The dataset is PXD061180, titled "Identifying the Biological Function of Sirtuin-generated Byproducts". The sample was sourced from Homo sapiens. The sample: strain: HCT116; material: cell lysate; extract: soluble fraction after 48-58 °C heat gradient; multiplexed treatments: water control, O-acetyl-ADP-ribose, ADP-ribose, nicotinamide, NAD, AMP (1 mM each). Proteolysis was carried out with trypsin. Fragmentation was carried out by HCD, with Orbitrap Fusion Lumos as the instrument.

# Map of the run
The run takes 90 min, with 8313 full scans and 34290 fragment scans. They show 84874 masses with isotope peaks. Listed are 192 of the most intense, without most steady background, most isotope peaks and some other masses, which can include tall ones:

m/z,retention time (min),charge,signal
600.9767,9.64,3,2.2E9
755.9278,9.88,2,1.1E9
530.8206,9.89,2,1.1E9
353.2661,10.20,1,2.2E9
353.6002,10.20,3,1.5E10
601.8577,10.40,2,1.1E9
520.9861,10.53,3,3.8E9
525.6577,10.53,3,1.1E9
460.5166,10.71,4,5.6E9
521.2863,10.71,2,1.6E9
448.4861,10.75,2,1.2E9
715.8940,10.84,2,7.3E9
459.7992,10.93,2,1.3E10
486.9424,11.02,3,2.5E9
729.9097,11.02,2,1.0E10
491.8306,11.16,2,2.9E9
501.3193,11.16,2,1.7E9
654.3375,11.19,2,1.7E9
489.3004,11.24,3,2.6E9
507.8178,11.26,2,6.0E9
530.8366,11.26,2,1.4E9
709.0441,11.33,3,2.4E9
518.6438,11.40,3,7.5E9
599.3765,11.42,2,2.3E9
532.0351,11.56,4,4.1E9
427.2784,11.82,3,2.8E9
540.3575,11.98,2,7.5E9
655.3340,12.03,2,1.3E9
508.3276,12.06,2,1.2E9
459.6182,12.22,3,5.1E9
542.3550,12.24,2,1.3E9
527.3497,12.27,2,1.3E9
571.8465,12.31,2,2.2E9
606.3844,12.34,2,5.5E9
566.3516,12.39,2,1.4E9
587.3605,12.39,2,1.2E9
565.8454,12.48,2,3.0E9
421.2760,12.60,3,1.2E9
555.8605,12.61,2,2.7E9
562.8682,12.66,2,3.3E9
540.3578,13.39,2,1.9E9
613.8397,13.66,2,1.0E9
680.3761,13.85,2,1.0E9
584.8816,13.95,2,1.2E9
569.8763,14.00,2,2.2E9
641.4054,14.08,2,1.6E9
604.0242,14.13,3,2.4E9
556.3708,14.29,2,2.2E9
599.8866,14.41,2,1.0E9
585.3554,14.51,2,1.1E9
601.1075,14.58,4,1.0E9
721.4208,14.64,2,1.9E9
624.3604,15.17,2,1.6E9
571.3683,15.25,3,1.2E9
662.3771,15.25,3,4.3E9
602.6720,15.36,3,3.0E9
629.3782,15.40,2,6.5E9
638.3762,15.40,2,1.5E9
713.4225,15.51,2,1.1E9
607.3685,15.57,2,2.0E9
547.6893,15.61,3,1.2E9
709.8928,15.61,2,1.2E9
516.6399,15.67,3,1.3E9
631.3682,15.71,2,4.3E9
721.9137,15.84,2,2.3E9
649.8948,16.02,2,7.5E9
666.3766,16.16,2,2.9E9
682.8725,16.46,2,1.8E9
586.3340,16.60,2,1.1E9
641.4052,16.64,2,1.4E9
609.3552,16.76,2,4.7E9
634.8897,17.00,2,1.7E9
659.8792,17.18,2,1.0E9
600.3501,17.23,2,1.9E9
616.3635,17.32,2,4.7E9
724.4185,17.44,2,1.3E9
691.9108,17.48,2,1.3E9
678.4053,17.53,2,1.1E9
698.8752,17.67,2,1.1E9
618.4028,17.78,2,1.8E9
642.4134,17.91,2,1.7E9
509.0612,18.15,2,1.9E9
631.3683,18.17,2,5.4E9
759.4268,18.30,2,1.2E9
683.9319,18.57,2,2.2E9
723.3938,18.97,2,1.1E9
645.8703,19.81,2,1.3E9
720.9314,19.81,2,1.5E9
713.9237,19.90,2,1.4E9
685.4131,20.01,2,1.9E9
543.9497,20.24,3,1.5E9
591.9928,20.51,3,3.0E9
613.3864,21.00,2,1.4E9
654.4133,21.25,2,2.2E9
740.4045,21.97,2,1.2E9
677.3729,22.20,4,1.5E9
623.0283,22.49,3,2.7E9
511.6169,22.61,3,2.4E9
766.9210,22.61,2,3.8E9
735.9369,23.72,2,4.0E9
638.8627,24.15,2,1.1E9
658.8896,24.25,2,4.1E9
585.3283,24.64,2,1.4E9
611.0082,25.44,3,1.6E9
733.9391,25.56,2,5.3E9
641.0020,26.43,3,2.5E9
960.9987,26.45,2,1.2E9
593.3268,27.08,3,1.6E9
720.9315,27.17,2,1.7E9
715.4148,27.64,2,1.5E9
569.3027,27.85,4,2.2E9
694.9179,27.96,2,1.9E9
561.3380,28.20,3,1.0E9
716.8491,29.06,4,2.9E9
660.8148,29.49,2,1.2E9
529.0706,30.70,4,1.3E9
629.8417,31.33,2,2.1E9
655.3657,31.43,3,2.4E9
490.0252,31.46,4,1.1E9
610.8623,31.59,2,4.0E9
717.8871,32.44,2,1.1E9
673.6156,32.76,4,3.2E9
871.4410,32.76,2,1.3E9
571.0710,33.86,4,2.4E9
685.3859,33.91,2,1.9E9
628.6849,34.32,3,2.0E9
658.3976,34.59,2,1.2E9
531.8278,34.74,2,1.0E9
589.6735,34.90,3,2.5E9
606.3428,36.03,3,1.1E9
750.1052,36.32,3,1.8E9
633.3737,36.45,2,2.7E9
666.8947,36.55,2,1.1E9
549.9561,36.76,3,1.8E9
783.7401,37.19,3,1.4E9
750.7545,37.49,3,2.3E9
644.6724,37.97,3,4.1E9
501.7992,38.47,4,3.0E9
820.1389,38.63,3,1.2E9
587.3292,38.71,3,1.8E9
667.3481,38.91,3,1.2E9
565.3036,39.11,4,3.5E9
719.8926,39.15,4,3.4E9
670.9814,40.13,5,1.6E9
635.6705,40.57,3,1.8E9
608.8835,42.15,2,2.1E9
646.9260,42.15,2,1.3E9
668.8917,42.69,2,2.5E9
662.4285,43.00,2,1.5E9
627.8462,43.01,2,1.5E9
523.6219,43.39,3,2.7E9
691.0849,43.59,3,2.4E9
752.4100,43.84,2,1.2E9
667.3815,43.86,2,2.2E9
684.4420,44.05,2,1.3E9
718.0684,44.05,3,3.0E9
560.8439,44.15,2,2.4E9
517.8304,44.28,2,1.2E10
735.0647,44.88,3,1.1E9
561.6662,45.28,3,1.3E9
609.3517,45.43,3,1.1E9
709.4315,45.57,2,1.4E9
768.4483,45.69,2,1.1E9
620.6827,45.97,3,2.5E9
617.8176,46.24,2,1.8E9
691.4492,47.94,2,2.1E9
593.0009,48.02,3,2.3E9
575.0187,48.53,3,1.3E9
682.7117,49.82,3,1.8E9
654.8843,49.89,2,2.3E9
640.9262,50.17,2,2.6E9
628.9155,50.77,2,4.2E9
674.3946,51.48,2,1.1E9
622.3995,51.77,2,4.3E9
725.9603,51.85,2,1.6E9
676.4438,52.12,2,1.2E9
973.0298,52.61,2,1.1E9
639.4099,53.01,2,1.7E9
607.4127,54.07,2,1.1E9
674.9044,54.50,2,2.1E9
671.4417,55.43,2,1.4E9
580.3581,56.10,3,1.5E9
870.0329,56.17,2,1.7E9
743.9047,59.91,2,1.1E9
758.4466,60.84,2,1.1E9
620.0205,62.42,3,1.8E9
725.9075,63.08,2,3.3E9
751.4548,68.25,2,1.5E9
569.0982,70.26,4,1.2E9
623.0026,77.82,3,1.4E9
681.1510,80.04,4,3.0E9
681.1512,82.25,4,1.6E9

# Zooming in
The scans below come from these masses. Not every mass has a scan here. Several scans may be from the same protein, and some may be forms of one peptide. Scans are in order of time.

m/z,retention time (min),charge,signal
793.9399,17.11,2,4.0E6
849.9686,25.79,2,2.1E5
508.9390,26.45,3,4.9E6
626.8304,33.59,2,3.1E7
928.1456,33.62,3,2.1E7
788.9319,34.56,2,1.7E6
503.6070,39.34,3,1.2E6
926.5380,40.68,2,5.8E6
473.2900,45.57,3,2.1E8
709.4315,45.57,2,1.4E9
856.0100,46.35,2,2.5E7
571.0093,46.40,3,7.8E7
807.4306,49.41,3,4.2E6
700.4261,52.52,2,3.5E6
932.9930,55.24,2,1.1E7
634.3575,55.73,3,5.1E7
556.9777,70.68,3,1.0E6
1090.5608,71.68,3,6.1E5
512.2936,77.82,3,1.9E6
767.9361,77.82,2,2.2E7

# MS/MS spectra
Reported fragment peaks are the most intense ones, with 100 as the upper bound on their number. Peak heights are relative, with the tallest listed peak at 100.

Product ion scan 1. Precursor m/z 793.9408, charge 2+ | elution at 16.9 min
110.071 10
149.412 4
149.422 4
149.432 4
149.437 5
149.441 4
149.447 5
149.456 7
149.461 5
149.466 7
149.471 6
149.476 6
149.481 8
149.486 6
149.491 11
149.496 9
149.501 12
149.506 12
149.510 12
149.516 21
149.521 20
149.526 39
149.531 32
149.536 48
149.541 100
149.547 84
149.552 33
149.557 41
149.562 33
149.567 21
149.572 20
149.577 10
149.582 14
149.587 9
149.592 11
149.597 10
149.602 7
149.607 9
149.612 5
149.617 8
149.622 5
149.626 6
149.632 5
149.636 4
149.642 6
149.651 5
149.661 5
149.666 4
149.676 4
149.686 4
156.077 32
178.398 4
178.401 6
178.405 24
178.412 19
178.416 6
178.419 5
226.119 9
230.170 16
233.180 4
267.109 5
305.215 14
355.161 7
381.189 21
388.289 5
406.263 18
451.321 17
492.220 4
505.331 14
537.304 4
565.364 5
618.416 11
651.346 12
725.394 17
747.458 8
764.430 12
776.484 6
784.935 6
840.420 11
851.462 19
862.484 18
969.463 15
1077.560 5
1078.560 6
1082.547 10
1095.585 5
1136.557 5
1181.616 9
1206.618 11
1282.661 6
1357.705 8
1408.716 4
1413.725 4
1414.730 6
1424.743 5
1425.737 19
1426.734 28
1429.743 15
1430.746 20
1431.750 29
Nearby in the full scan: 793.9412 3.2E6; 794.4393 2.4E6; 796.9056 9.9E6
Assignments: 862.484 = b5+, 406.263 = b1+, 725.394 = y3+, 451.321 = y1+, 969.463 = y5+, 505.331 = b2+, 305.215 = cleaved tag, 840.420 = y4+, 618.416 = b3+, 1082.547 = y6+, 1181.616 = y7+, 747.458 = b4+, 784.935 = prec-H2O++, 565.364 = y2+, 1136.557 = b7+
Peptide: [TMTpro]-TVIEDC[Carbamidomethyl]NK[TMTpro]
How sure: high
Next best: none
From: Kinetochore protein Nuf2 (NUF2, Q9BZD4)

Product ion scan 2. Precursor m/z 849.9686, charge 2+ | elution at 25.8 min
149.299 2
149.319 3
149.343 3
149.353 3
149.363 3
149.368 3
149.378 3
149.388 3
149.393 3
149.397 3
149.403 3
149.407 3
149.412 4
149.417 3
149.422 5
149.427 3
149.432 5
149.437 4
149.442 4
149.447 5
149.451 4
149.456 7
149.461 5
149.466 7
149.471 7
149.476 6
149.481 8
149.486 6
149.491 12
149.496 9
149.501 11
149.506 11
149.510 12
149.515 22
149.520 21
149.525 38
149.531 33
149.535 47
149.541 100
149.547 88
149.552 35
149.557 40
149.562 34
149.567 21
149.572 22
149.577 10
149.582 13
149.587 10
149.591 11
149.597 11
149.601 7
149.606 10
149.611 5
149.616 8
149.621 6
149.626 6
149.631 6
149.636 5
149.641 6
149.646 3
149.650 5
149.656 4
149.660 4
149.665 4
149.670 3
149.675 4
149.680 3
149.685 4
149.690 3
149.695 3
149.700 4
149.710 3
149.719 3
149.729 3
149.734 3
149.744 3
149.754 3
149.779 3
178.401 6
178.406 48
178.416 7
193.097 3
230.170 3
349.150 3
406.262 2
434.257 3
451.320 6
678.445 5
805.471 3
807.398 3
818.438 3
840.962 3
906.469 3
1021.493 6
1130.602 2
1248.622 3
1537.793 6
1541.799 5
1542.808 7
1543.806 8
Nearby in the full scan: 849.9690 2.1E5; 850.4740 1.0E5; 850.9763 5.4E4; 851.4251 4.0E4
Assignments: 451.320 = y1+, 1021.493 = b6+, 678.445 = y3+, 906.469 = b5+, 1248.622 = b8+, 434.257 = b1+, 840.962 = prec-H2O++, 807.398 = b4+, 406.262 = a1+
Peptide: [TMTpro]-ENC[Carbamidomethyl]VVDNIK[TMTpro]
How sure: high
Next best: none
From: DNA-directed RNA polymerase I subunit RPA2 (POLR1B, Q9H9Y6)

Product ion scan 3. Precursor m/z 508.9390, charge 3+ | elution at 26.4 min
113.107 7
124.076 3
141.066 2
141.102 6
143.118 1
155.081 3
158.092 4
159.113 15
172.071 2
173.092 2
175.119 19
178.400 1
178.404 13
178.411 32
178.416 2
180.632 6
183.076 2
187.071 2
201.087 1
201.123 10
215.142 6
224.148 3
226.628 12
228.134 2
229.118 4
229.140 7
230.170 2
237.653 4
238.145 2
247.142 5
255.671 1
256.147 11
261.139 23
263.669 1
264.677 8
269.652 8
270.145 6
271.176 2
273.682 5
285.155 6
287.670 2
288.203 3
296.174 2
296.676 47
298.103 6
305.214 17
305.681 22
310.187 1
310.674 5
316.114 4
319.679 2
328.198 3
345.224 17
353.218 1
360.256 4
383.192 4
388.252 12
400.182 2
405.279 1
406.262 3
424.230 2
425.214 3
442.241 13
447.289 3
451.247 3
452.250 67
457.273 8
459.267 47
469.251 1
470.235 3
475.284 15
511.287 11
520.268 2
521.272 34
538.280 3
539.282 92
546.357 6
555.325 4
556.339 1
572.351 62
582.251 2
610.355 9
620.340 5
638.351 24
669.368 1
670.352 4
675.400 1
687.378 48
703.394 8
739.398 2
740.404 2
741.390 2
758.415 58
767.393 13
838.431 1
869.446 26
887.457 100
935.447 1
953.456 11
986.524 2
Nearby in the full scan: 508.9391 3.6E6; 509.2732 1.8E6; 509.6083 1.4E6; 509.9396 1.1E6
Assignments: 887.457 = y8+, 539.282 = b2+, 452.250 = b1+, 572.351 = y5+, 758.415 = y7+, 687.378 = y6+, 459.267 = y4+, 521.272 = b2-H2O+, 869.446 = y8-H2O+, 638.351 = b3+, 175.119 = y1+, 305.214 = cleaved tag, 345.224 = y3+, 475.284 = b2-CH4SO+, 767.393 = b4+, 442.241 = y4-NH3+, 953.456 = b6+, 511.287 = a2+, 201.123 = int VE-CO, 610.355 = a3+, 703.394 = b4-CH4SO+, 298.103 = int EAD-H2O, 285.155 = int ING, 620.340 = b3-H2O+, 158.092 = y1-NH3+, 670.352 = y6-NH3+, 316.114 = int EAD, 555.325 = y5-NH3+, 229.118 = int VE, 328.198 = y3-NH3+, 288.203 = y2+, 741.390 = y7-NH3+, 400.182 = int DING, 183.076 = int EA-H2O, 228.134 = int IN, 740.404 = y7-H2O+, 173.092 = int EA-CO, 271.176 = y2-NH3+, 172.071 = int NG, 739.398 = a4+, 187.071 = int AD, 986.524 = y9+, 838.431 = b5+, 935.447 = b6-H2O+, 201.087 = int EA, 669.368 = y6-H2O+
Peptide: [TMTpro]-M[Oxidation]SVEADINGLR
How sure: very high
Next best: none
From: Keratin, type I cytoskeletal 19 (KRT19, P08727) (or a close relative)

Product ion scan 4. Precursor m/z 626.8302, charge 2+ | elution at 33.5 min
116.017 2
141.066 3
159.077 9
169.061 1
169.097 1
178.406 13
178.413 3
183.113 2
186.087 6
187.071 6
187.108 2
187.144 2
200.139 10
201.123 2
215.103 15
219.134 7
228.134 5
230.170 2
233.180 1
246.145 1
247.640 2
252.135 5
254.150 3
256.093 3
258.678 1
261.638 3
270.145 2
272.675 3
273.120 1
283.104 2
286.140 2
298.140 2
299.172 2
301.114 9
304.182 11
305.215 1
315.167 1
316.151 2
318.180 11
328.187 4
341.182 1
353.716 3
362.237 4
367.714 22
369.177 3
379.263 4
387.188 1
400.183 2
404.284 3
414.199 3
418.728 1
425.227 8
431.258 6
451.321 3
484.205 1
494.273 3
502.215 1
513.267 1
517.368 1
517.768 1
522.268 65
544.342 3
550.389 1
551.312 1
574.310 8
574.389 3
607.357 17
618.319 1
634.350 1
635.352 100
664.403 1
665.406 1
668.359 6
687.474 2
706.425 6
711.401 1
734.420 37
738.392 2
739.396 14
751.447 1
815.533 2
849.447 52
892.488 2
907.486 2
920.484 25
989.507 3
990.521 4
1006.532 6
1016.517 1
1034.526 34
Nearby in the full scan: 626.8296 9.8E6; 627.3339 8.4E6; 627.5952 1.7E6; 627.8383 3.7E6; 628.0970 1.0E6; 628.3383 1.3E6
Assignments: 635.352 = b3+, 522.268 = b2+, 849.447 = b5+, 734.420 = b4+, 1034.526 = b7+, 920.484 = b6+, 607.357 = a3+, 215.103 = int VD, 200.139 = int NL-CO, 301.114 = int DAN, 159.077 = int DA-CO, 219.134 = y2+, 1006.532 = a7+, 187.071 = int DA, 706.425 = a4+, 186.087 = int AN, 228.134 = int NL, 362.237 = b1+, 328.187 = int IVD, 494.273 = a2+, 414.199 = int DANL, 201.123 = y2-H2O+, 286.140 = int VDA, 316.151 = y3-NH3+, 892.488 = a6+, 400.183 = int VDAN, 299.172 = int ANL, 187.108 = int VD-CO, 305.215 = cleaved tag, 315.167 = y3-H2O+, 387.188 = y4-NH3+, 502.215 = y5-NH3+, 1016.517 = b7-H2O+
Peptide: [TMTpro]-GC[Carbamidomethyl]IVDANLS
How sure: very high
Next best: none
From: Small ribosomal subunit protein eS6 (RPS6, P62753)

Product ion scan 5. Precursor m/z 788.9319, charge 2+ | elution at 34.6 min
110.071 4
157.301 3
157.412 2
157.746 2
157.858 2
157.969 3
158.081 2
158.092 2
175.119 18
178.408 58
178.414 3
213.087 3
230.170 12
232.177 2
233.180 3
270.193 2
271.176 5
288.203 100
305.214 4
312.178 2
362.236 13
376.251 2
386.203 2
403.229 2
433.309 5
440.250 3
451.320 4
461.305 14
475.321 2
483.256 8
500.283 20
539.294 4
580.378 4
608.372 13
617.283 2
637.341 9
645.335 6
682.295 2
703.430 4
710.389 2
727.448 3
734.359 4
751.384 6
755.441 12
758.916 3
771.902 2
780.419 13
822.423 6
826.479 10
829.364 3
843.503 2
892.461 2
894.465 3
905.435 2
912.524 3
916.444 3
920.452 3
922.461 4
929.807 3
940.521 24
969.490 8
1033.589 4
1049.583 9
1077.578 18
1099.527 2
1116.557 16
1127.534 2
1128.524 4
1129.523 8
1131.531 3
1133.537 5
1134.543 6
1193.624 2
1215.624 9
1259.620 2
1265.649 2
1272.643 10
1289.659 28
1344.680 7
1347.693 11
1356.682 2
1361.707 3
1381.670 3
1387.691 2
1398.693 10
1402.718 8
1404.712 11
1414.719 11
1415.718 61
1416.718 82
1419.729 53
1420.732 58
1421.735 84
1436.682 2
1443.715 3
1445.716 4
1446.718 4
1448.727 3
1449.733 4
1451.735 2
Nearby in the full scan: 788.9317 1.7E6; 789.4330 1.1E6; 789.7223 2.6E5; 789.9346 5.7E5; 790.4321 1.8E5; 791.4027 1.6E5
Assignments: 288.203 = y2+, 1289.659 = b9+, 940.521 = b6+, 500.283 = y4+, 175.119 = y1+, 1077.578 = b7+, 1116.557 = y9+, 461.305 = b2+, 780.419 = prec-NH3++, 608.372 = b3+, 362.236 = b1+, 755.441 = b4+, 1272.643 = b9-NH3+, 826.479 = b5+, 1049.583 = a7+, 637.341 = y5+, 1215.624 = y10+, 969.490 = y8+, 483.256 = y4-NH3+, 822.423 = y7+, 645.335 = b9++, 751.384 = y6+, 271.176 = y2-NH3+, 433.309 = a2+, 734.359 = y6-NH3+, 110.071 = Imm-H, 305.214 = cleaved tag, 539.294 = b7++, 580.378 = a3+, 912.524 = a6+, 727.448 = a4+, 386.203 = y3-NH3+, 158.092 = y1-NH3+, 1099.527 = y9-NH3+, 403.229 = y3+, 270.193 = y2-H2O+
Peptide: [TMTpro]-GVFFANHPDLR
How sure: very high
Next best: none
From: NADH dehydrogenase [ubiquinone] iron-sulfur protein 3, mitochondrial (NDUFS3, O75489)

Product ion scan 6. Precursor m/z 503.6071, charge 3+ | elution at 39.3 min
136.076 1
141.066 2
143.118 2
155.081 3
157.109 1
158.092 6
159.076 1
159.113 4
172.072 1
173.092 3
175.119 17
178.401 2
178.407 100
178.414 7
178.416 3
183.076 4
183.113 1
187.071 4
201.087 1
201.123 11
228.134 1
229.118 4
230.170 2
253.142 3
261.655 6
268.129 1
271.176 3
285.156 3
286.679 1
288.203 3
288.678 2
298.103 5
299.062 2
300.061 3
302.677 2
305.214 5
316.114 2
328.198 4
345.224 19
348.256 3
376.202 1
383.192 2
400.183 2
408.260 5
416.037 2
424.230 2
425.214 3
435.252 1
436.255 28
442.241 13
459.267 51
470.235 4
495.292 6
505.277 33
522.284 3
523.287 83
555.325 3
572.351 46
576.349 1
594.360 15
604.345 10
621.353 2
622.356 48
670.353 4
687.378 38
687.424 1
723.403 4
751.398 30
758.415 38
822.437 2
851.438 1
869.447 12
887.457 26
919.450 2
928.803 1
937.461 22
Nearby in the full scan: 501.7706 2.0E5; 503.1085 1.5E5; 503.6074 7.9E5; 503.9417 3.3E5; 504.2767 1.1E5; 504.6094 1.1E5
Against scan 3, the neutral mass is about 16.00 Da lighter. Recurring here: scan 3's y1+, y2+, y3+, y4+, y5+, y6+, y7+ and y8+. Shifted by that mass: that scan's b1+ to 436.255, b2+ to 523.287, b3+ to 622.356, b4+ to 751.398, b5+ to 822.437.
Assignments: 523.287 = b2+, 459.267 = y4+, 622.356 = b3+, 572.351 = y5+, 758.415 = y7+, 687.378 = y6+, 505.277 = b2-H2O+, 751.398 = b4+, 436.255 = b1+, 887.457 = y8+, 937.461 = b6+, 345.224 = y3+, 175.119 = y1+, 594.360 = a3+, 442.241 = y4-NH3+, 869.447 = y8-H2O+, 201.123 = int VE-CO, 604.345 = b3-H2O+, 495.292 = a2+, 158.092 = y1-NH3+, 305.214 = cleaved tag, 298.103 = int EAD-H2O, 408.260 = a1+, 229.118 = int VE, 183.076 = int EA-H2O, 670.353 = y6-NH3+, 187.071 = int AD, 328.198 = y3-NH3+, 723.403 = a4+, 285.156 = int ING, 555.325 = y5-NH3+, 271.176 = y2-NH3+, 288.203 = y2+, 173.092 = int EA-CO, 316.114 = int EAD, 822.437 = b5+, 400.183 = int DING, 919.450 = b6-H2O+, 228.134 = int IN, 157.109 = y1-H2O+, 172.072 = int NG, 286.679 = y5++, 159.076 = int AD-CO, 201.087 = int EA
Peptide: [TMTpro]-MSVEADINGLR
How sure: very high
Next best: none
From: Keratin, type I cytoskeletal 19 (KRT19, P08727) (or a close relative)

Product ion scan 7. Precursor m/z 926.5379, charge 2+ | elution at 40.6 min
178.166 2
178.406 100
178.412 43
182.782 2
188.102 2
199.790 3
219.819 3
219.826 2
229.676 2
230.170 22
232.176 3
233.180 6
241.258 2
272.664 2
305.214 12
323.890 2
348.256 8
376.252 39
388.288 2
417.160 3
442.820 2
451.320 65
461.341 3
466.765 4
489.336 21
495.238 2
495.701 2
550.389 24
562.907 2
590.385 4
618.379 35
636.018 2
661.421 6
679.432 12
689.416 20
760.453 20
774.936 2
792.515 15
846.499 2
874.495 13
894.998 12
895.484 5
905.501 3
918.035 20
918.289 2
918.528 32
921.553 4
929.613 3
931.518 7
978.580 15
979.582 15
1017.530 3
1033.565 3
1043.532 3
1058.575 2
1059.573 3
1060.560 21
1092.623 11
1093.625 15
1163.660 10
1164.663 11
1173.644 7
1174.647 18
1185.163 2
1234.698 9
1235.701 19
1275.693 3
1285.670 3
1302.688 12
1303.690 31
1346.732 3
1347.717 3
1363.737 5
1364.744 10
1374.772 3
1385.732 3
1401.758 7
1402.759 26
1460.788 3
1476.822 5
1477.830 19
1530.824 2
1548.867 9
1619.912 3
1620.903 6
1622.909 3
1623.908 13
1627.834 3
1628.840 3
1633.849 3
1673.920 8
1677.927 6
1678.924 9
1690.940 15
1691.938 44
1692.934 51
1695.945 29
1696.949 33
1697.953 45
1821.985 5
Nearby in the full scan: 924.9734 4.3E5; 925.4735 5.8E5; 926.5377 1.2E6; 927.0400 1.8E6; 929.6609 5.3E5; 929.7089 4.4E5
Assignments: 451.320 = y1+, 376.252 = b1+, 618.379 = b3+, 550.389 = y2+, 1060.560 = b8+, 489.336 = b2+, 760.453 = b5+, 689.416 = b4+, 979.582 = y6+ 13C, 792.515 = y4+, 1093.625 = y7+ 13C, 978.580 = y6+, 874.495 = b6+, 305.214 = cleaved tag, 679.432 = y3+, 1302.688 = b10+, 1164.663 = y8+ 13C, 1092.623 = y7+, 1163.660 = y8+, 1234.698 = y9+, 348.256 = a1+, 931.518 = b7+, 1173.644 = b9+, 1401.758 = b11+, 661.421 = y3-H2O+, 1363.737 = y10+, 1476.822 = y11+, 921.553 = y5+, 590.385 = a3+, 461.341 = a2+, 1043.532 = b8-NH3+, 1285.670 = b10-NH3+, 846.499 = a6+
Peptide: [TMTpro]-ALEAANGELEVK[TMTpro]
How sure: very high
Next best: none
From: Keratin, type I cytoskeletal 19 (KRT19, P08727) (or a close relative)

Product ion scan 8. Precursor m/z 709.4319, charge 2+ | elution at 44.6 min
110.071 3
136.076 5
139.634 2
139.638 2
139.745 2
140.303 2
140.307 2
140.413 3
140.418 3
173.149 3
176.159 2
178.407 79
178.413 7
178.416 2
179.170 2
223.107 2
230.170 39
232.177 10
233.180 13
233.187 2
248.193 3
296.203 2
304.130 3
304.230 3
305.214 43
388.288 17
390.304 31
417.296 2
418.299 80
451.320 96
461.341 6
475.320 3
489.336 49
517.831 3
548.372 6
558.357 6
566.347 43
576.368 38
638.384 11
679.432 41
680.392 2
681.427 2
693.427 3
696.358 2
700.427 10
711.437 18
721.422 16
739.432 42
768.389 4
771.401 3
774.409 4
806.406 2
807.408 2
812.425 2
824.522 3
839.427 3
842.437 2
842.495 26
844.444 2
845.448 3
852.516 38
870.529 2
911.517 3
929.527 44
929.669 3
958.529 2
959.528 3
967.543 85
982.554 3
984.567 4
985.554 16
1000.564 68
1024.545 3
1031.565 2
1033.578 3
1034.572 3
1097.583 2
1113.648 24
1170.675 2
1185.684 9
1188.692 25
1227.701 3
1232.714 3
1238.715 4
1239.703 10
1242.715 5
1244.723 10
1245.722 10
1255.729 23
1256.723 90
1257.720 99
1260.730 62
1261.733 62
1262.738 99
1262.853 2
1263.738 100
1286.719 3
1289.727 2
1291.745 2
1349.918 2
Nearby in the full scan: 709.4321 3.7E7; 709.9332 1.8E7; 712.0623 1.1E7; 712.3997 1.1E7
Assignments: 451.320 = y1+, 967.543 = b6+, 418.299 = b1+, 1000.564 = y6+, 489.336 = b2+, 929.527 = y5+, 566.347 = y2+, 305.214 = cleaved tag, 739.432 = b4+, 679.432 = y3+, 852.516 = b5+, 576.368 = b3+, 390.304 = a1+, 842.495 = y4+, 711.437 = a4+, 721.422 = b4-H2O+, 700.427 = prec-H2O++, 548.372 = a3+, 558.357 = b3-H2O+, 461.341 = a2+, 136.076 = Imm-Y, 911.517 = y5-H2O+, 982.554 = y6-H2O+, 824.522 = a5+
Peptide: [TMTpro]-LASYLDK[TMTpro]
How sure: very high
Next best: none
From: Keratin, type I cytoskeletal 19 (KRT19, P08727) (or a close relative)

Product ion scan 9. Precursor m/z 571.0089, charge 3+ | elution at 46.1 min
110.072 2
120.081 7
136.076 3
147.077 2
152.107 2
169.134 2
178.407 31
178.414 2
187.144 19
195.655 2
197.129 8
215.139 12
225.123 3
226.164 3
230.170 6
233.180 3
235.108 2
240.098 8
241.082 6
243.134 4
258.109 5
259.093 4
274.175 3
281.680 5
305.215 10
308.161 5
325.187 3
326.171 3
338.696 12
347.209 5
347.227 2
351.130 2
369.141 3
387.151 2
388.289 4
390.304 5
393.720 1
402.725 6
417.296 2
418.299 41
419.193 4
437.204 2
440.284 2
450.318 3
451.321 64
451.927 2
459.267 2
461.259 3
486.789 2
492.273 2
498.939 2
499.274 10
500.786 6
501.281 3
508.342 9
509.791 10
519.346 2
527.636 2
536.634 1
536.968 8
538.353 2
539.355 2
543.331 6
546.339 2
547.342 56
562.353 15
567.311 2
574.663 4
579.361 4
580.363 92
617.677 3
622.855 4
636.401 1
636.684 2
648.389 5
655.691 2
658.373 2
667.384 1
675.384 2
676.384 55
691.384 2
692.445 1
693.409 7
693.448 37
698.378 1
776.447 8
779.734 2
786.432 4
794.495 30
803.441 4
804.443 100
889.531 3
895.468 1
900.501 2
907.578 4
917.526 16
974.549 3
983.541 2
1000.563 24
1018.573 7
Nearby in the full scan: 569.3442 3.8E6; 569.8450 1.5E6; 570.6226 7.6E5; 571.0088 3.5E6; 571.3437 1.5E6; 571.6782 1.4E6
Assignments: 804.443 = b4+, 580.363 = y2+, 451.321 = y1+, 547.342 = b2+, 676.384 = b3+, 418.299 = b1+, 693.448 = y3+, 794.495 = y4+, 1000.563 = b6-H2O+, 187.144 = int LT-CO, 917.526 = b5+, 562.353 = y2-H2O+, 215.139 = int LT, 305.215 = cleaved tag, 197.129 = int LT-H2O, 776.447 = a4+, 240.098 = int EQ-H2O, 1018.573 = b6+, 241.082 = int EE-H2O, 648.389 = a3+, 258.109 = int EQ, 281.680 = y2-H2O++, 390.304 = a1+, 786.432 = b4-H2O+, 259.093 = int EE, 243.134 = int LE, 907.578 = y5+, 226.164 = y1++, 225.123 = int LE-H2O, 369.141 = int EEQ-H2O, 889.531 = a5+, 519.346 = a2+, 387.151 = int EEQ, 347.227 = y3++, 900.501 = b5-NH3+, 658.373 = b3-H2O+
Peptide: [TMTpro]-IEEQLTLEK[TMTpro]
How sure: very high
Next best: none
From: Leukocyte elastase inhibitor (SERPINB1, P30740)

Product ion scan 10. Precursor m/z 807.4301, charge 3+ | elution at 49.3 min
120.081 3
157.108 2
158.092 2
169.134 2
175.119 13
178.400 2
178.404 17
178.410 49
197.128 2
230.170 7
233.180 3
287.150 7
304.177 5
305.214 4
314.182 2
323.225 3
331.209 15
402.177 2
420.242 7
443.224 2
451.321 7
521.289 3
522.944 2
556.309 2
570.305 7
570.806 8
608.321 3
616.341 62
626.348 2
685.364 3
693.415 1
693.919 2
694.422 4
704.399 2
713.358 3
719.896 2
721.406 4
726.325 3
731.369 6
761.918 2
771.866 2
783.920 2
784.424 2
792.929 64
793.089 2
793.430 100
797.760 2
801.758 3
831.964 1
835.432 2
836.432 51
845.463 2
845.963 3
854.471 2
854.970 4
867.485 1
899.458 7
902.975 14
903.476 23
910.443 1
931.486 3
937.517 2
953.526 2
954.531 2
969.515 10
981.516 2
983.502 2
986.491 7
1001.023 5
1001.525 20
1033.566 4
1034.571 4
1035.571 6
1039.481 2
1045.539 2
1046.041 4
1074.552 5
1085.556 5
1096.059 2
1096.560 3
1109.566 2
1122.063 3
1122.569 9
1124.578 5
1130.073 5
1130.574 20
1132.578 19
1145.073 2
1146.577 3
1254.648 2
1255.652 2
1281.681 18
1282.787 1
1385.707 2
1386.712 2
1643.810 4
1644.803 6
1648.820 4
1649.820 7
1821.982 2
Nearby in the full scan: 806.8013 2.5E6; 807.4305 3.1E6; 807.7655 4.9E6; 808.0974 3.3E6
Assignments: 793.430 = y15++ 13C, 792.929 = y15++, 616.341 = y6+, 836.432 = b5+, 903.476 = b14++ 13C, 1281.681 = y13+, 331.209 = y3+, 902.975 = b14++, 175.119 = y1+, 1122.569 = b7-NH3+, 570.806 = b7++ 13C, 420.242 = b1+, 570.305 = b7++, 899.458 = y9+, 986.491 = y10+, 731.369 = y7+, 304.177 = int FR, 1085.556 = y11+, 1001.023 = y19++, 1046.041 = b17++ 13C, 305.214 = cleaved tag, 721.406 = b4+, 845.963 = b13++ 13C, 801.758 = prec-NH3+++, 931.486 = b15++, 120.081 = Imm-F, 608.321 = b3+, 713.358 = y7-H2O+, 521.289 = b2+, 314.182 = y3-NH3+, 1045.539 = b17++, 197.128 = int PV, 983.502 = b6+, 158.092 = y1-NH3+, 784.424 = y15-H2O++ 13C, 845.463 = b13++, 169.134 = int PV-CO, 783.920 = y15-H2O++, 157.108 = y1-H2O+, 443.224 = y4-NH3+, 693.415 = a4+
Peptide: [TMTpro]-DTSLDFRPVVSPAN[Deamidated]GVEGVR
How sure: very high
Next best: none
From: RING finger protein 214 (RNF214, Q8ND24)

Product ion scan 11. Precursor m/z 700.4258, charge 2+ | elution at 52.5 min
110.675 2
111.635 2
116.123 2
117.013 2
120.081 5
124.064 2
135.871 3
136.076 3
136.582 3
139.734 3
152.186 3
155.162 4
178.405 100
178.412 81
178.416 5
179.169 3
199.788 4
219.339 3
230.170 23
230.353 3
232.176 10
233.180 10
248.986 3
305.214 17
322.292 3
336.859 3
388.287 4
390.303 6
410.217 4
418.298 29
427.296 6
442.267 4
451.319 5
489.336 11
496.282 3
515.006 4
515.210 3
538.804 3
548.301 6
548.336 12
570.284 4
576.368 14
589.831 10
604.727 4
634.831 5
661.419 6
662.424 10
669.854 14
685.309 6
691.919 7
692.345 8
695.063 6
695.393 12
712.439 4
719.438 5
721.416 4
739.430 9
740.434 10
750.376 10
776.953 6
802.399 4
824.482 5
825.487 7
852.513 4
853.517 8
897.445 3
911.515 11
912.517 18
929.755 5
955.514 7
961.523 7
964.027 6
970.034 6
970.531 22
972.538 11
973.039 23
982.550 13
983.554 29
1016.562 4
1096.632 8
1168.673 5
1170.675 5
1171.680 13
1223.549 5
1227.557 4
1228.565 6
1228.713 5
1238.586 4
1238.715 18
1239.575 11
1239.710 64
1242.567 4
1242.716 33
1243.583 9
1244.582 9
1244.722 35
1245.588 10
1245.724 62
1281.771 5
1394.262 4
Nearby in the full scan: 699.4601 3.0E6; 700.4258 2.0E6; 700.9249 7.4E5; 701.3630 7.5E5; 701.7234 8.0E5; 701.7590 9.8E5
Assignments: 418.298 = b1+, 305.214 = cleaved tag, 576.368 = b3+, 982.550 = y6+, 548.336 = y2+, 489.336 = b2+, 911.515 = y5+, 739.430 = b4+, 390.303 = a1+, 661.419 = y3+, 824.482 = y4+, 451.319 = y1+, 852.513 = b5+, 721.416 = b4-H2O+, 136.076 = Imm-Y
Peptide: [TMTpro]-LASYLD[Dehydrated]K[TMTpro]
How sure: low
Next best: none
From: Keratin, type I cytoskeletal 19 (KRT19, P08727) (or a close relative), if the peptide is right

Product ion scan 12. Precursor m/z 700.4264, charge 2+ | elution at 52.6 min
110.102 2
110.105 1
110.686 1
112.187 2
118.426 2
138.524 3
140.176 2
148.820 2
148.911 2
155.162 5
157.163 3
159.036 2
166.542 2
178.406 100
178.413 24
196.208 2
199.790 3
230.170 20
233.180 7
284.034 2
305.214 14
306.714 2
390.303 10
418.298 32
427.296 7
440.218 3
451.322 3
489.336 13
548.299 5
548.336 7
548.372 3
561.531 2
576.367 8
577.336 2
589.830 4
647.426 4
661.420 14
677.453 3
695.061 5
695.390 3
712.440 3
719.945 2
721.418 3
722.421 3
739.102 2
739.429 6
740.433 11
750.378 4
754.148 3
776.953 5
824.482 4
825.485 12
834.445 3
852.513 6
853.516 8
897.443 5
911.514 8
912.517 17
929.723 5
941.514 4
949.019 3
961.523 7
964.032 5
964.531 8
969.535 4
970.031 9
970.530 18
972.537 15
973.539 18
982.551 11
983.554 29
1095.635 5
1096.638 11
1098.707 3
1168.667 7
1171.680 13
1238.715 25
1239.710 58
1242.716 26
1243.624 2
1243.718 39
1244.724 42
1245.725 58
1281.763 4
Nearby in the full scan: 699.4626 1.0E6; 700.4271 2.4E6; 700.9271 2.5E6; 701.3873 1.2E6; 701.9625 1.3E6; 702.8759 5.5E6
Against scan 8, the neutral mass is about 18.01 Da lighter. Shared peaks include scan 8's b1+, b2+, b3+, b4+, b5+ and y1+. Shifted by that mass: scan 8's y2+ to 548.336, y3+ to 661.420, y4+ to 824.482, y5+ to 911.514, y6+ to 982.551.
Assignments: 418.298 = b1+, 661.420 = y3+, 305.214 = cleaved tag, 489.336 = b2+, 982.551 = y6+, 390.303 = a1+, 911.514 = y5+, 576.367 = b3+, 548.336 = y2+, 739.429 = b4+, 852.513 = b5+, 824.482 = y4+, 548.372 = a3+, 451.322 = y1+, 721.418 = b4-H2O+
Peptide: [TMTpro]-LASYLD[Dehydrated]K[TMTpro]
How sure: high
Next best: none
From: Keratin, type I cytoskeletal 19 (KRT19, P08727) (or a close relative)

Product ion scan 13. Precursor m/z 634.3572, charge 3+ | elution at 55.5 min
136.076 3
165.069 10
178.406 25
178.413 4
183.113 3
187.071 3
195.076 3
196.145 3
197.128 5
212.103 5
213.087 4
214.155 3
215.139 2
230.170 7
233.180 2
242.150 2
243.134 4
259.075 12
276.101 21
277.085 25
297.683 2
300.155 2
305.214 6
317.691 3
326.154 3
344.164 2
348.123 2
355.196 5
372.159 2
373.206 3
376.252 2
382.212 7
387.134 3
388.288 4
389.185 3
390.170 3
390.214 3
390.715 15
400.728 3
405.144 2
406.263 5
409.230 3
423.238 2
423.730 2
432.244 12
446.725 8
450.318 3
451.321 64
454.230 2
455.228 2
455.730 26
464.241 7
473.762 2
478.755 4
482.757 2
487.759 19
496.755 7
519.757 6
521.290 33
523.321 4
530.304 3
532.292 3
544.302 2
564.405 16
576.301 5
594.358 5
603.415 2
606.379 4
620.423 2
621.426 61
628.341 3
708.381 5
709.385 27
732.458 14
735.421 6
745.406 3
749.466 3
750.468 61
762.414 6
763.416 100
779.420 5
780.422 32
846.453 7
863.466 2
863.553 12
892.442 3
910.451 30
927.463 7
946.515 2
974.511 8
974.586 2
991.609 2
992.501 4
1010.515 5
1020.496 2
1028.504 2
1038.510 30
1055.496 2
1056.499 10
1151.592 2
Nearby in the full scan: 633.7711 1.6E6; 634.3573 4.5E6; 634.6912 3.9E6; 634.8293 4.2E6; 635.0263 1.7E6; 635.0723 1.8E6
Assignments: 763.416 = b4+, 451.321 = y1+, 750.468 = y4+, 621.426 = y3+, 521.290 = b2+, 910.451 = b5+, 1038.510 = b6+, 277.085 = int EM[Oxidation], 276.101 = int M[Oxidation]Q, 564.405 = y2+, 732.458 = y4-H2O+, 259.075 = int EM[Oxidation]-H2O, 863.553 = y5+, 974.511 = b6-CH4SO+, 846.453 = b5-CH4SO+, 735.421 = a4+, 305.214 = cleaved tag, 406.263 = b1+, 1010.515 = a6+, 243.134 = int LE, 606.379 = a3+, 745.406 = b4-H2O+, 387.134 = int EM[Oxidation]Q-H2O, 214.155 = int QI-CO, 390.170 = int LEM[Oxidation], 892.442 = b5-H2O+, 187.071 = int EG, 389.185 = int M[Oxidation]QI, 405.144 = int EM[Oxidation]Q, 1020.496 = b6-H2O+, 991.609 = y6+, 300.155 = int IEG, 372.159 = int LEM[Oxidation]-H2O, 974.586 = y6-NH3+, 215.139 = int LE-CO, 423.238 = y8+++, 242.150 = int QI, 603.415 = y3-H2O+, 1151.592 = b7+
Peptide: [TMTpro]-TDLEM[Oxidation]QIEGLK[TMTpro]
How sure: very high
Next best: none
From: Keratin, type I cytoskeletal 19 (KRT19, P08727) (or a close relative)

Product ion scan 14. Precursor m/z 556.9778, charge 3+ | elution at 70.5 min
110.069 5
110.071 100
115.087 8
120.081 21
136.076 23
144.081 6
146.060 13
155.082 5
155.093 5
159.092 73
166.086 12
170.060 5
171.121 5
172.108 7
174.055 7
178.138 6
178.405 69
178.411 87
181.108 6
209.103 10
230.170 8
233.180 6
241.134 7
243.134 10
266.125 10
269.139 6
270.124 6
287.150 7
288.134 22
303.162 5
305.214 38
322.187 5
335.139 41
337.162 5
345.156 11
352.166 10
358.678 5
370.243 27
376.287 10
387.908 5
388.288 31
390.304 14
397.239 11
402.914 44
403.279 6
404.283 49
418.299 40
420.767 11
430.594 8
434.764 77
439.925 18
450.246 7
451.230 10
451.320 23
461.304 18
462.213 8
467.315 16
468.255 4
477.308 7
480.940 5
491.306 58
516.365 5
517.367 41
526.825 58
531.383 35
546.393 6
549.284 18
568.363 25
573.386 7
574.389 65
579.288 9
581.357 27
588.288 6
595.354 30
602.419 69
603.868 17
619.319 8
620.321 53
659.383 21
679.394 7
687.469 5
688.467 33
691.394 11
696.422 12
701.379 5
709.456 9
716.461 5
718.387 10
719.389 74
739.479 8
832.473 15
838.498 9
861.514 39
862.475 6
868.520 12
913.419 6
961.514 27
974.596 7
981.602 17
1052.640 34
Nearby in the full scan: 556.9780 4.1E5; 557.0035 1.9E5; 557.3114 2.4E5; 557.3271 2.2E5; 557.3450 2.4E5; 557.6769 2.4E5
Assignments: 110.071 = Imm-H, 434.764 = b5++, 159.092 = Imm-W, 602.419 = b3+, 491.306 = b6++, 526.825 = b7++, 418.299 = b1+, 305.214 = cleaved tag, 531.383 = b2+, 1052.640 = b7+, 595.354 = b8++, 370.243 = b4++, 120.081 = Imm-F, 659.383 = b9++, 981.602 = b6+, 390.304 = a1+, 868.520 = b5+, 166.086 = y1+, 352.166 = y2+, 451.230 = int IAHE, 739.479 = b4+, 462.213 = y3-H2O+, 450.246 = int LAHQ, 913.419 = y7-NH3+, 322.187 = int IAH, 337.162 = int AHQ
Peptide: [TMTpro]-IIAHELAHQWF
How sure: very high
Next best: none
From: Leucyl-cystinyl aminopeptidase (LNPEP, Q9UIQ6)

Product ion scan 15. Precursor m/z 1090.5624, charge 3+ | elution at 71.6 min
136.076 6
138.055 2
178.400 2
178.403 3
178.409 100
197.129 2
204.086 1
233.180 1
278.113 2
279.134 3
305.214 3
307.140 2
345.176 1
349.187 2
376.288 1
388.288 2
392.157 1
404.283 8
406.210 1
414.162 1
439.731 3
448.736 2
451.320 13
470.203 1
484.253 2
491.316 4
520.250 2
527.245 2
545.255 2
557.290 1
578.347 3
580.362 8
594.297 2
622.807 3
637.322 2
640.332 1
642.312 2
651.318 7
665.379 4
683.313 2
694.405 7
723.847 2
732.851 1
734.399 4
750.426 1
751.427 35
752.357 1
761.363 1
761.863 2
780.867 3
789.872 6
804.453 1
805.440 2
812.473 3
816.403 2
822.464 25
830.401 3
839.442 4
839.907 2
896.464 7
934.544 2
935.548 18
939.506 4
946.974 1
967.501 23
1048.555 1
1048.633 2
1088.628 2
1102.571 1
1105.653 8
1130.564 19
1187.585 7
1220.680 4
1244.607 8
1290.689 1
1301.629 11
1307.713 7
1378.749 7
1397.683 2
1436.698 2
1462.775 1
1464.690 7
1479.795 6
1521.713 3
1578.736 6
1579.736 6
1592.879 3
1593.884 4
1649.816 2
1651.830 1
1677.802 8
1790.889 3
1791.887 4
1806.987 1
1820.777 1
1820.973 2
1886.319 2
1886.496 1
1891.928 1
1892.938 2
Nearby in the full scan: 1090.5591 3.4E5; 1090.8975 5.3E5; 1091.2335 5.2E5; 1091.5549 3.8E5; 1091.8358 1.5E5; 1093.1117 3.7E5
Assignments: 751.427 = y4+, 822.464 = y5+, 967.501 = b8+, 1130.564 = b9+, 935.548 = y6+, 451.320 = y1+, 1301.629 = b12+, 580.362 = y2+, 1244.607 = b11+, 404.283 = b1+, 1677.802 = b16+, 1105.653 = y8+, 1187.585 = b10+, 694.405 = y3+, 1464.690 = b13+, 1378.749 = y11+, 1307.713 = y10+, 896.464 = b7+, 1579.736 = b15+ 13C, 136.076 = Imm-Y, 1479.795 = y12+, 1578.736 = b15+, 1220.680 = y9+, 665.379 = b4+, 1791.887 = b17+ 13C, 734.399 = b5-H2O+, 491.316 = b2+, 839.442 = b6+, 939.506 = a8+, 1593.884 = y13+ 13C, 1790.889 = b17+, 1521.713 = b14+, 1592.879 = y13+, 578.347 = b3+, 305.214 = cleaved tag, 1436.698 = a13+, 1048.633 = y7+, 805.440 = y5-NH3+, 1649.816 = a16+, 278.113 = int YGG, 1892.938 = b18+ 13C, 1088.628 = y8-NH3+, 1102.571 = a9+, 1891.928 = b18+, 1290.689 = y10-NH3+, 1462.775 = y12-NH3+, 376.288 = a1+, 804.453 = y5-H2O+
Peptide: [TMTpro]-VSSSSSGAYGGGYGGVLTASDGLLAGNEK[TMTpro]
How sure: very high
Next best: none
From: Keratin, type I cytoskeletal 19 (KRT19, P08727) (or a close relative)

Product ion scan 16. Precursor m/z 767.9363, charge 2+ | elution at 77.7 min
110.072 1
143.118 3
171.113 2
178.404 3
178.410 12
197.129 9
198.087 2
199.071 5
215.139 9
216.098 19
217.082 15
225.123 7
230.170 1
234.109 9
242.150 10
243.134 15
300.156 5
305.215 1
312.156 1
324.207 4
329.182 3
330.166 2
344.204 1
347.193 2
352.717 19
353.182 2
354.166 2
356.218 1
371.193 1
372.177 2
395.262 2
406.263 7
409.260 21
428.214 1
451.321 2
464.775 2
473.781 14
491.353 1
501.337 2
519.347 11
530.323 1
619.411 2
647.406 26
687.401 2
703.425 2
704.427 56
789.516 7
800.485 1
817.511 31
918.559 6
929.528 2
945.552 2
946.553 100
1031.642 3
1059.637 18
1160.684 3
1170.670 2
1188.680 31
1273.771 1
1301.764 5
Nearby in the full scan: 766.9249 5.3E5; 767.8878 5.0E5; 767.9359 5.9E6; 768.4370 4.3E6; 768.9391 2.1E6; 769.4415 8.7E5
Assignments: 946.553 = b6+, 704.427 = b4+, 1188.680 = b8+, 817.511 = b5+, 647.406 = b3+, 216.098 = y2-H2O+, 1059.637 = b7+, 217.082 = y2-NH3+, 243.134 = int LE, 519.347 = b2+, 242.150 = int LQ, 234.109 = y2+, 215.139 = int LE-CO, 789.516 = a5+, 225.123 = int LE-H2O, 406.263 = b1+, 918.559 = a6+, 300.156 = int GLE, 1301.764 = b9+, 143.118 = int GL-CO, 1160.684 = a8+, 1031.642 = a7+, 329.182 = y3-H2O+, 353.182 = int ELQ-H2O, 347.193 = y3+, 687.401 = b4-NH3+, 330.166 = y3-NH3+, 171.113 = int GL, 372.177 = int EIE, 354.166 = int EIE-H2O, 929.528 = b6-NH3+, 619.411 = a3+, 501.337 = b2-H2O+, 1170.670 = b8-H2O+, 305.215 = cleaved tag, 371.193 = int ELQ, 428.214 = int QGLE, 356.218 = int LEI, 800.485 = b5-NH3+, 491.353 = a2+, 1273.771 = a9+
Peptide: [TMTpro]-TLQGLEIELQS
How sure: high
Next best: [TMTpro]-TIQGLEIELQS (very low)
From: Keratin, type I cytoskeletal 19 (KRT19, P08727) (or a close relative)

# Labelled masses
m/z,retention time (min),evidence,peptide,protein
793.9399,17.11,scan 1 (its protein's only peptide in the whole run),[TMTpro]-TVIEDC[Carbamidomethyl]NK[TMTpro],NUF2 (rests on one peptide)
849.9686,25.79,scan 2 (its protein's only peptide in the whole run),[TMTpro]-ENC[Carbamidomethyl]VVDNIK[TMTpro],POLR1B (rests on one peptide)
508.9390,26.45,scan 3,[TMTpro]-M[Oxidation]SVEADINGLR,KRT19 (or a close relative)
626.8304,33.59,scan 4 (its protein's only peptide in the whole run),[TMTpro]-GC[Carbamidomethyl]IVDANLS,RPS6 (rests on one peptide)
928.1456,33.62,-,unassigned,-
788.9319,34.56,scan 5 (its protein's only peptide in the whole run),[TMTpro]-GVFFANHPDLR,NDUFS3 (rests on one peptide)
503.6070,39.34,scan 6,[TMTpro]-MSVEADINGLR,KRT19 (or a close relative)
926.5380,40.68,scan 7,[TMTpro]-ALEAANGELEVK[TMTpro],KRT19 (or a close relative)
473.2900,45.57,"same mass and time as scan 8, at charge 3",[TMTpro]-LASYLDK[TMTpro],KRT19 (or a close relative)
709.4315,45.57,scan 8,[TMTpro]-LASYLDK[TMTpro],KRT19 (or a close relative)
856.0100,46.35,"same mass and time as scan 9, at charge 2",[TMTpro]-IEEQLTLEK[TMTpro],SERPINB1
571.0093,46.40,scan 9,[TMTpro]-IEEQLTLEK[TMTpro],SERPINB1
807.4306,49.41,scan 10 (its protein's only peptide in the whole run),[TMTpro]-DTSLDFRPVVSPAN[Deamidated]GVEGVR,RNF214 (rests on one peptide)
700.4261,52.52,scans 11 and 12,[TMTpro]-LASYLD[Dehydrated]K[TMTpro],KRT19 (or a close relative)
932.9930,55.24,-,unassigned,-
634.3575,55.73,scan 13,[TMTpro]-TDLEM[Oxidation]QIEGLK[TMTpro],KRT19 (or a close relative)
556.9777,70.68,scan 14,[TMTpro]-IIAHELAHQWF,LNPEP
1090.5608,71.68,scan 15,[TMTpro]-VSSSSSGAYGGGYGGVLTASDGLLAGNEK[TMTpro],KRT19 (or a close relative)
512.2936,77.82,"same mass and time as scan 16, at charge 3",[TMTpro]-TLQGLEIELQS,KRT19 (or a close relative)
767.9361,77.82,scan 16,[TMTpro]-TLQGLEIELQS,KRT19 (or a close relative)

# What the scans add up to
- Scans 3, 6, 7, 8, 12, 13, 15 and 16: 6 peptides of Keratin, type I cytoskeletal 19 (KRT19, P08727). These scans cover residues 53-81, 91-97, 100-111, 177-187, 198-208 and 302-312 of its 400 residues. 4 of the peptides could also come from a close relative. Scan 11 may belong here too.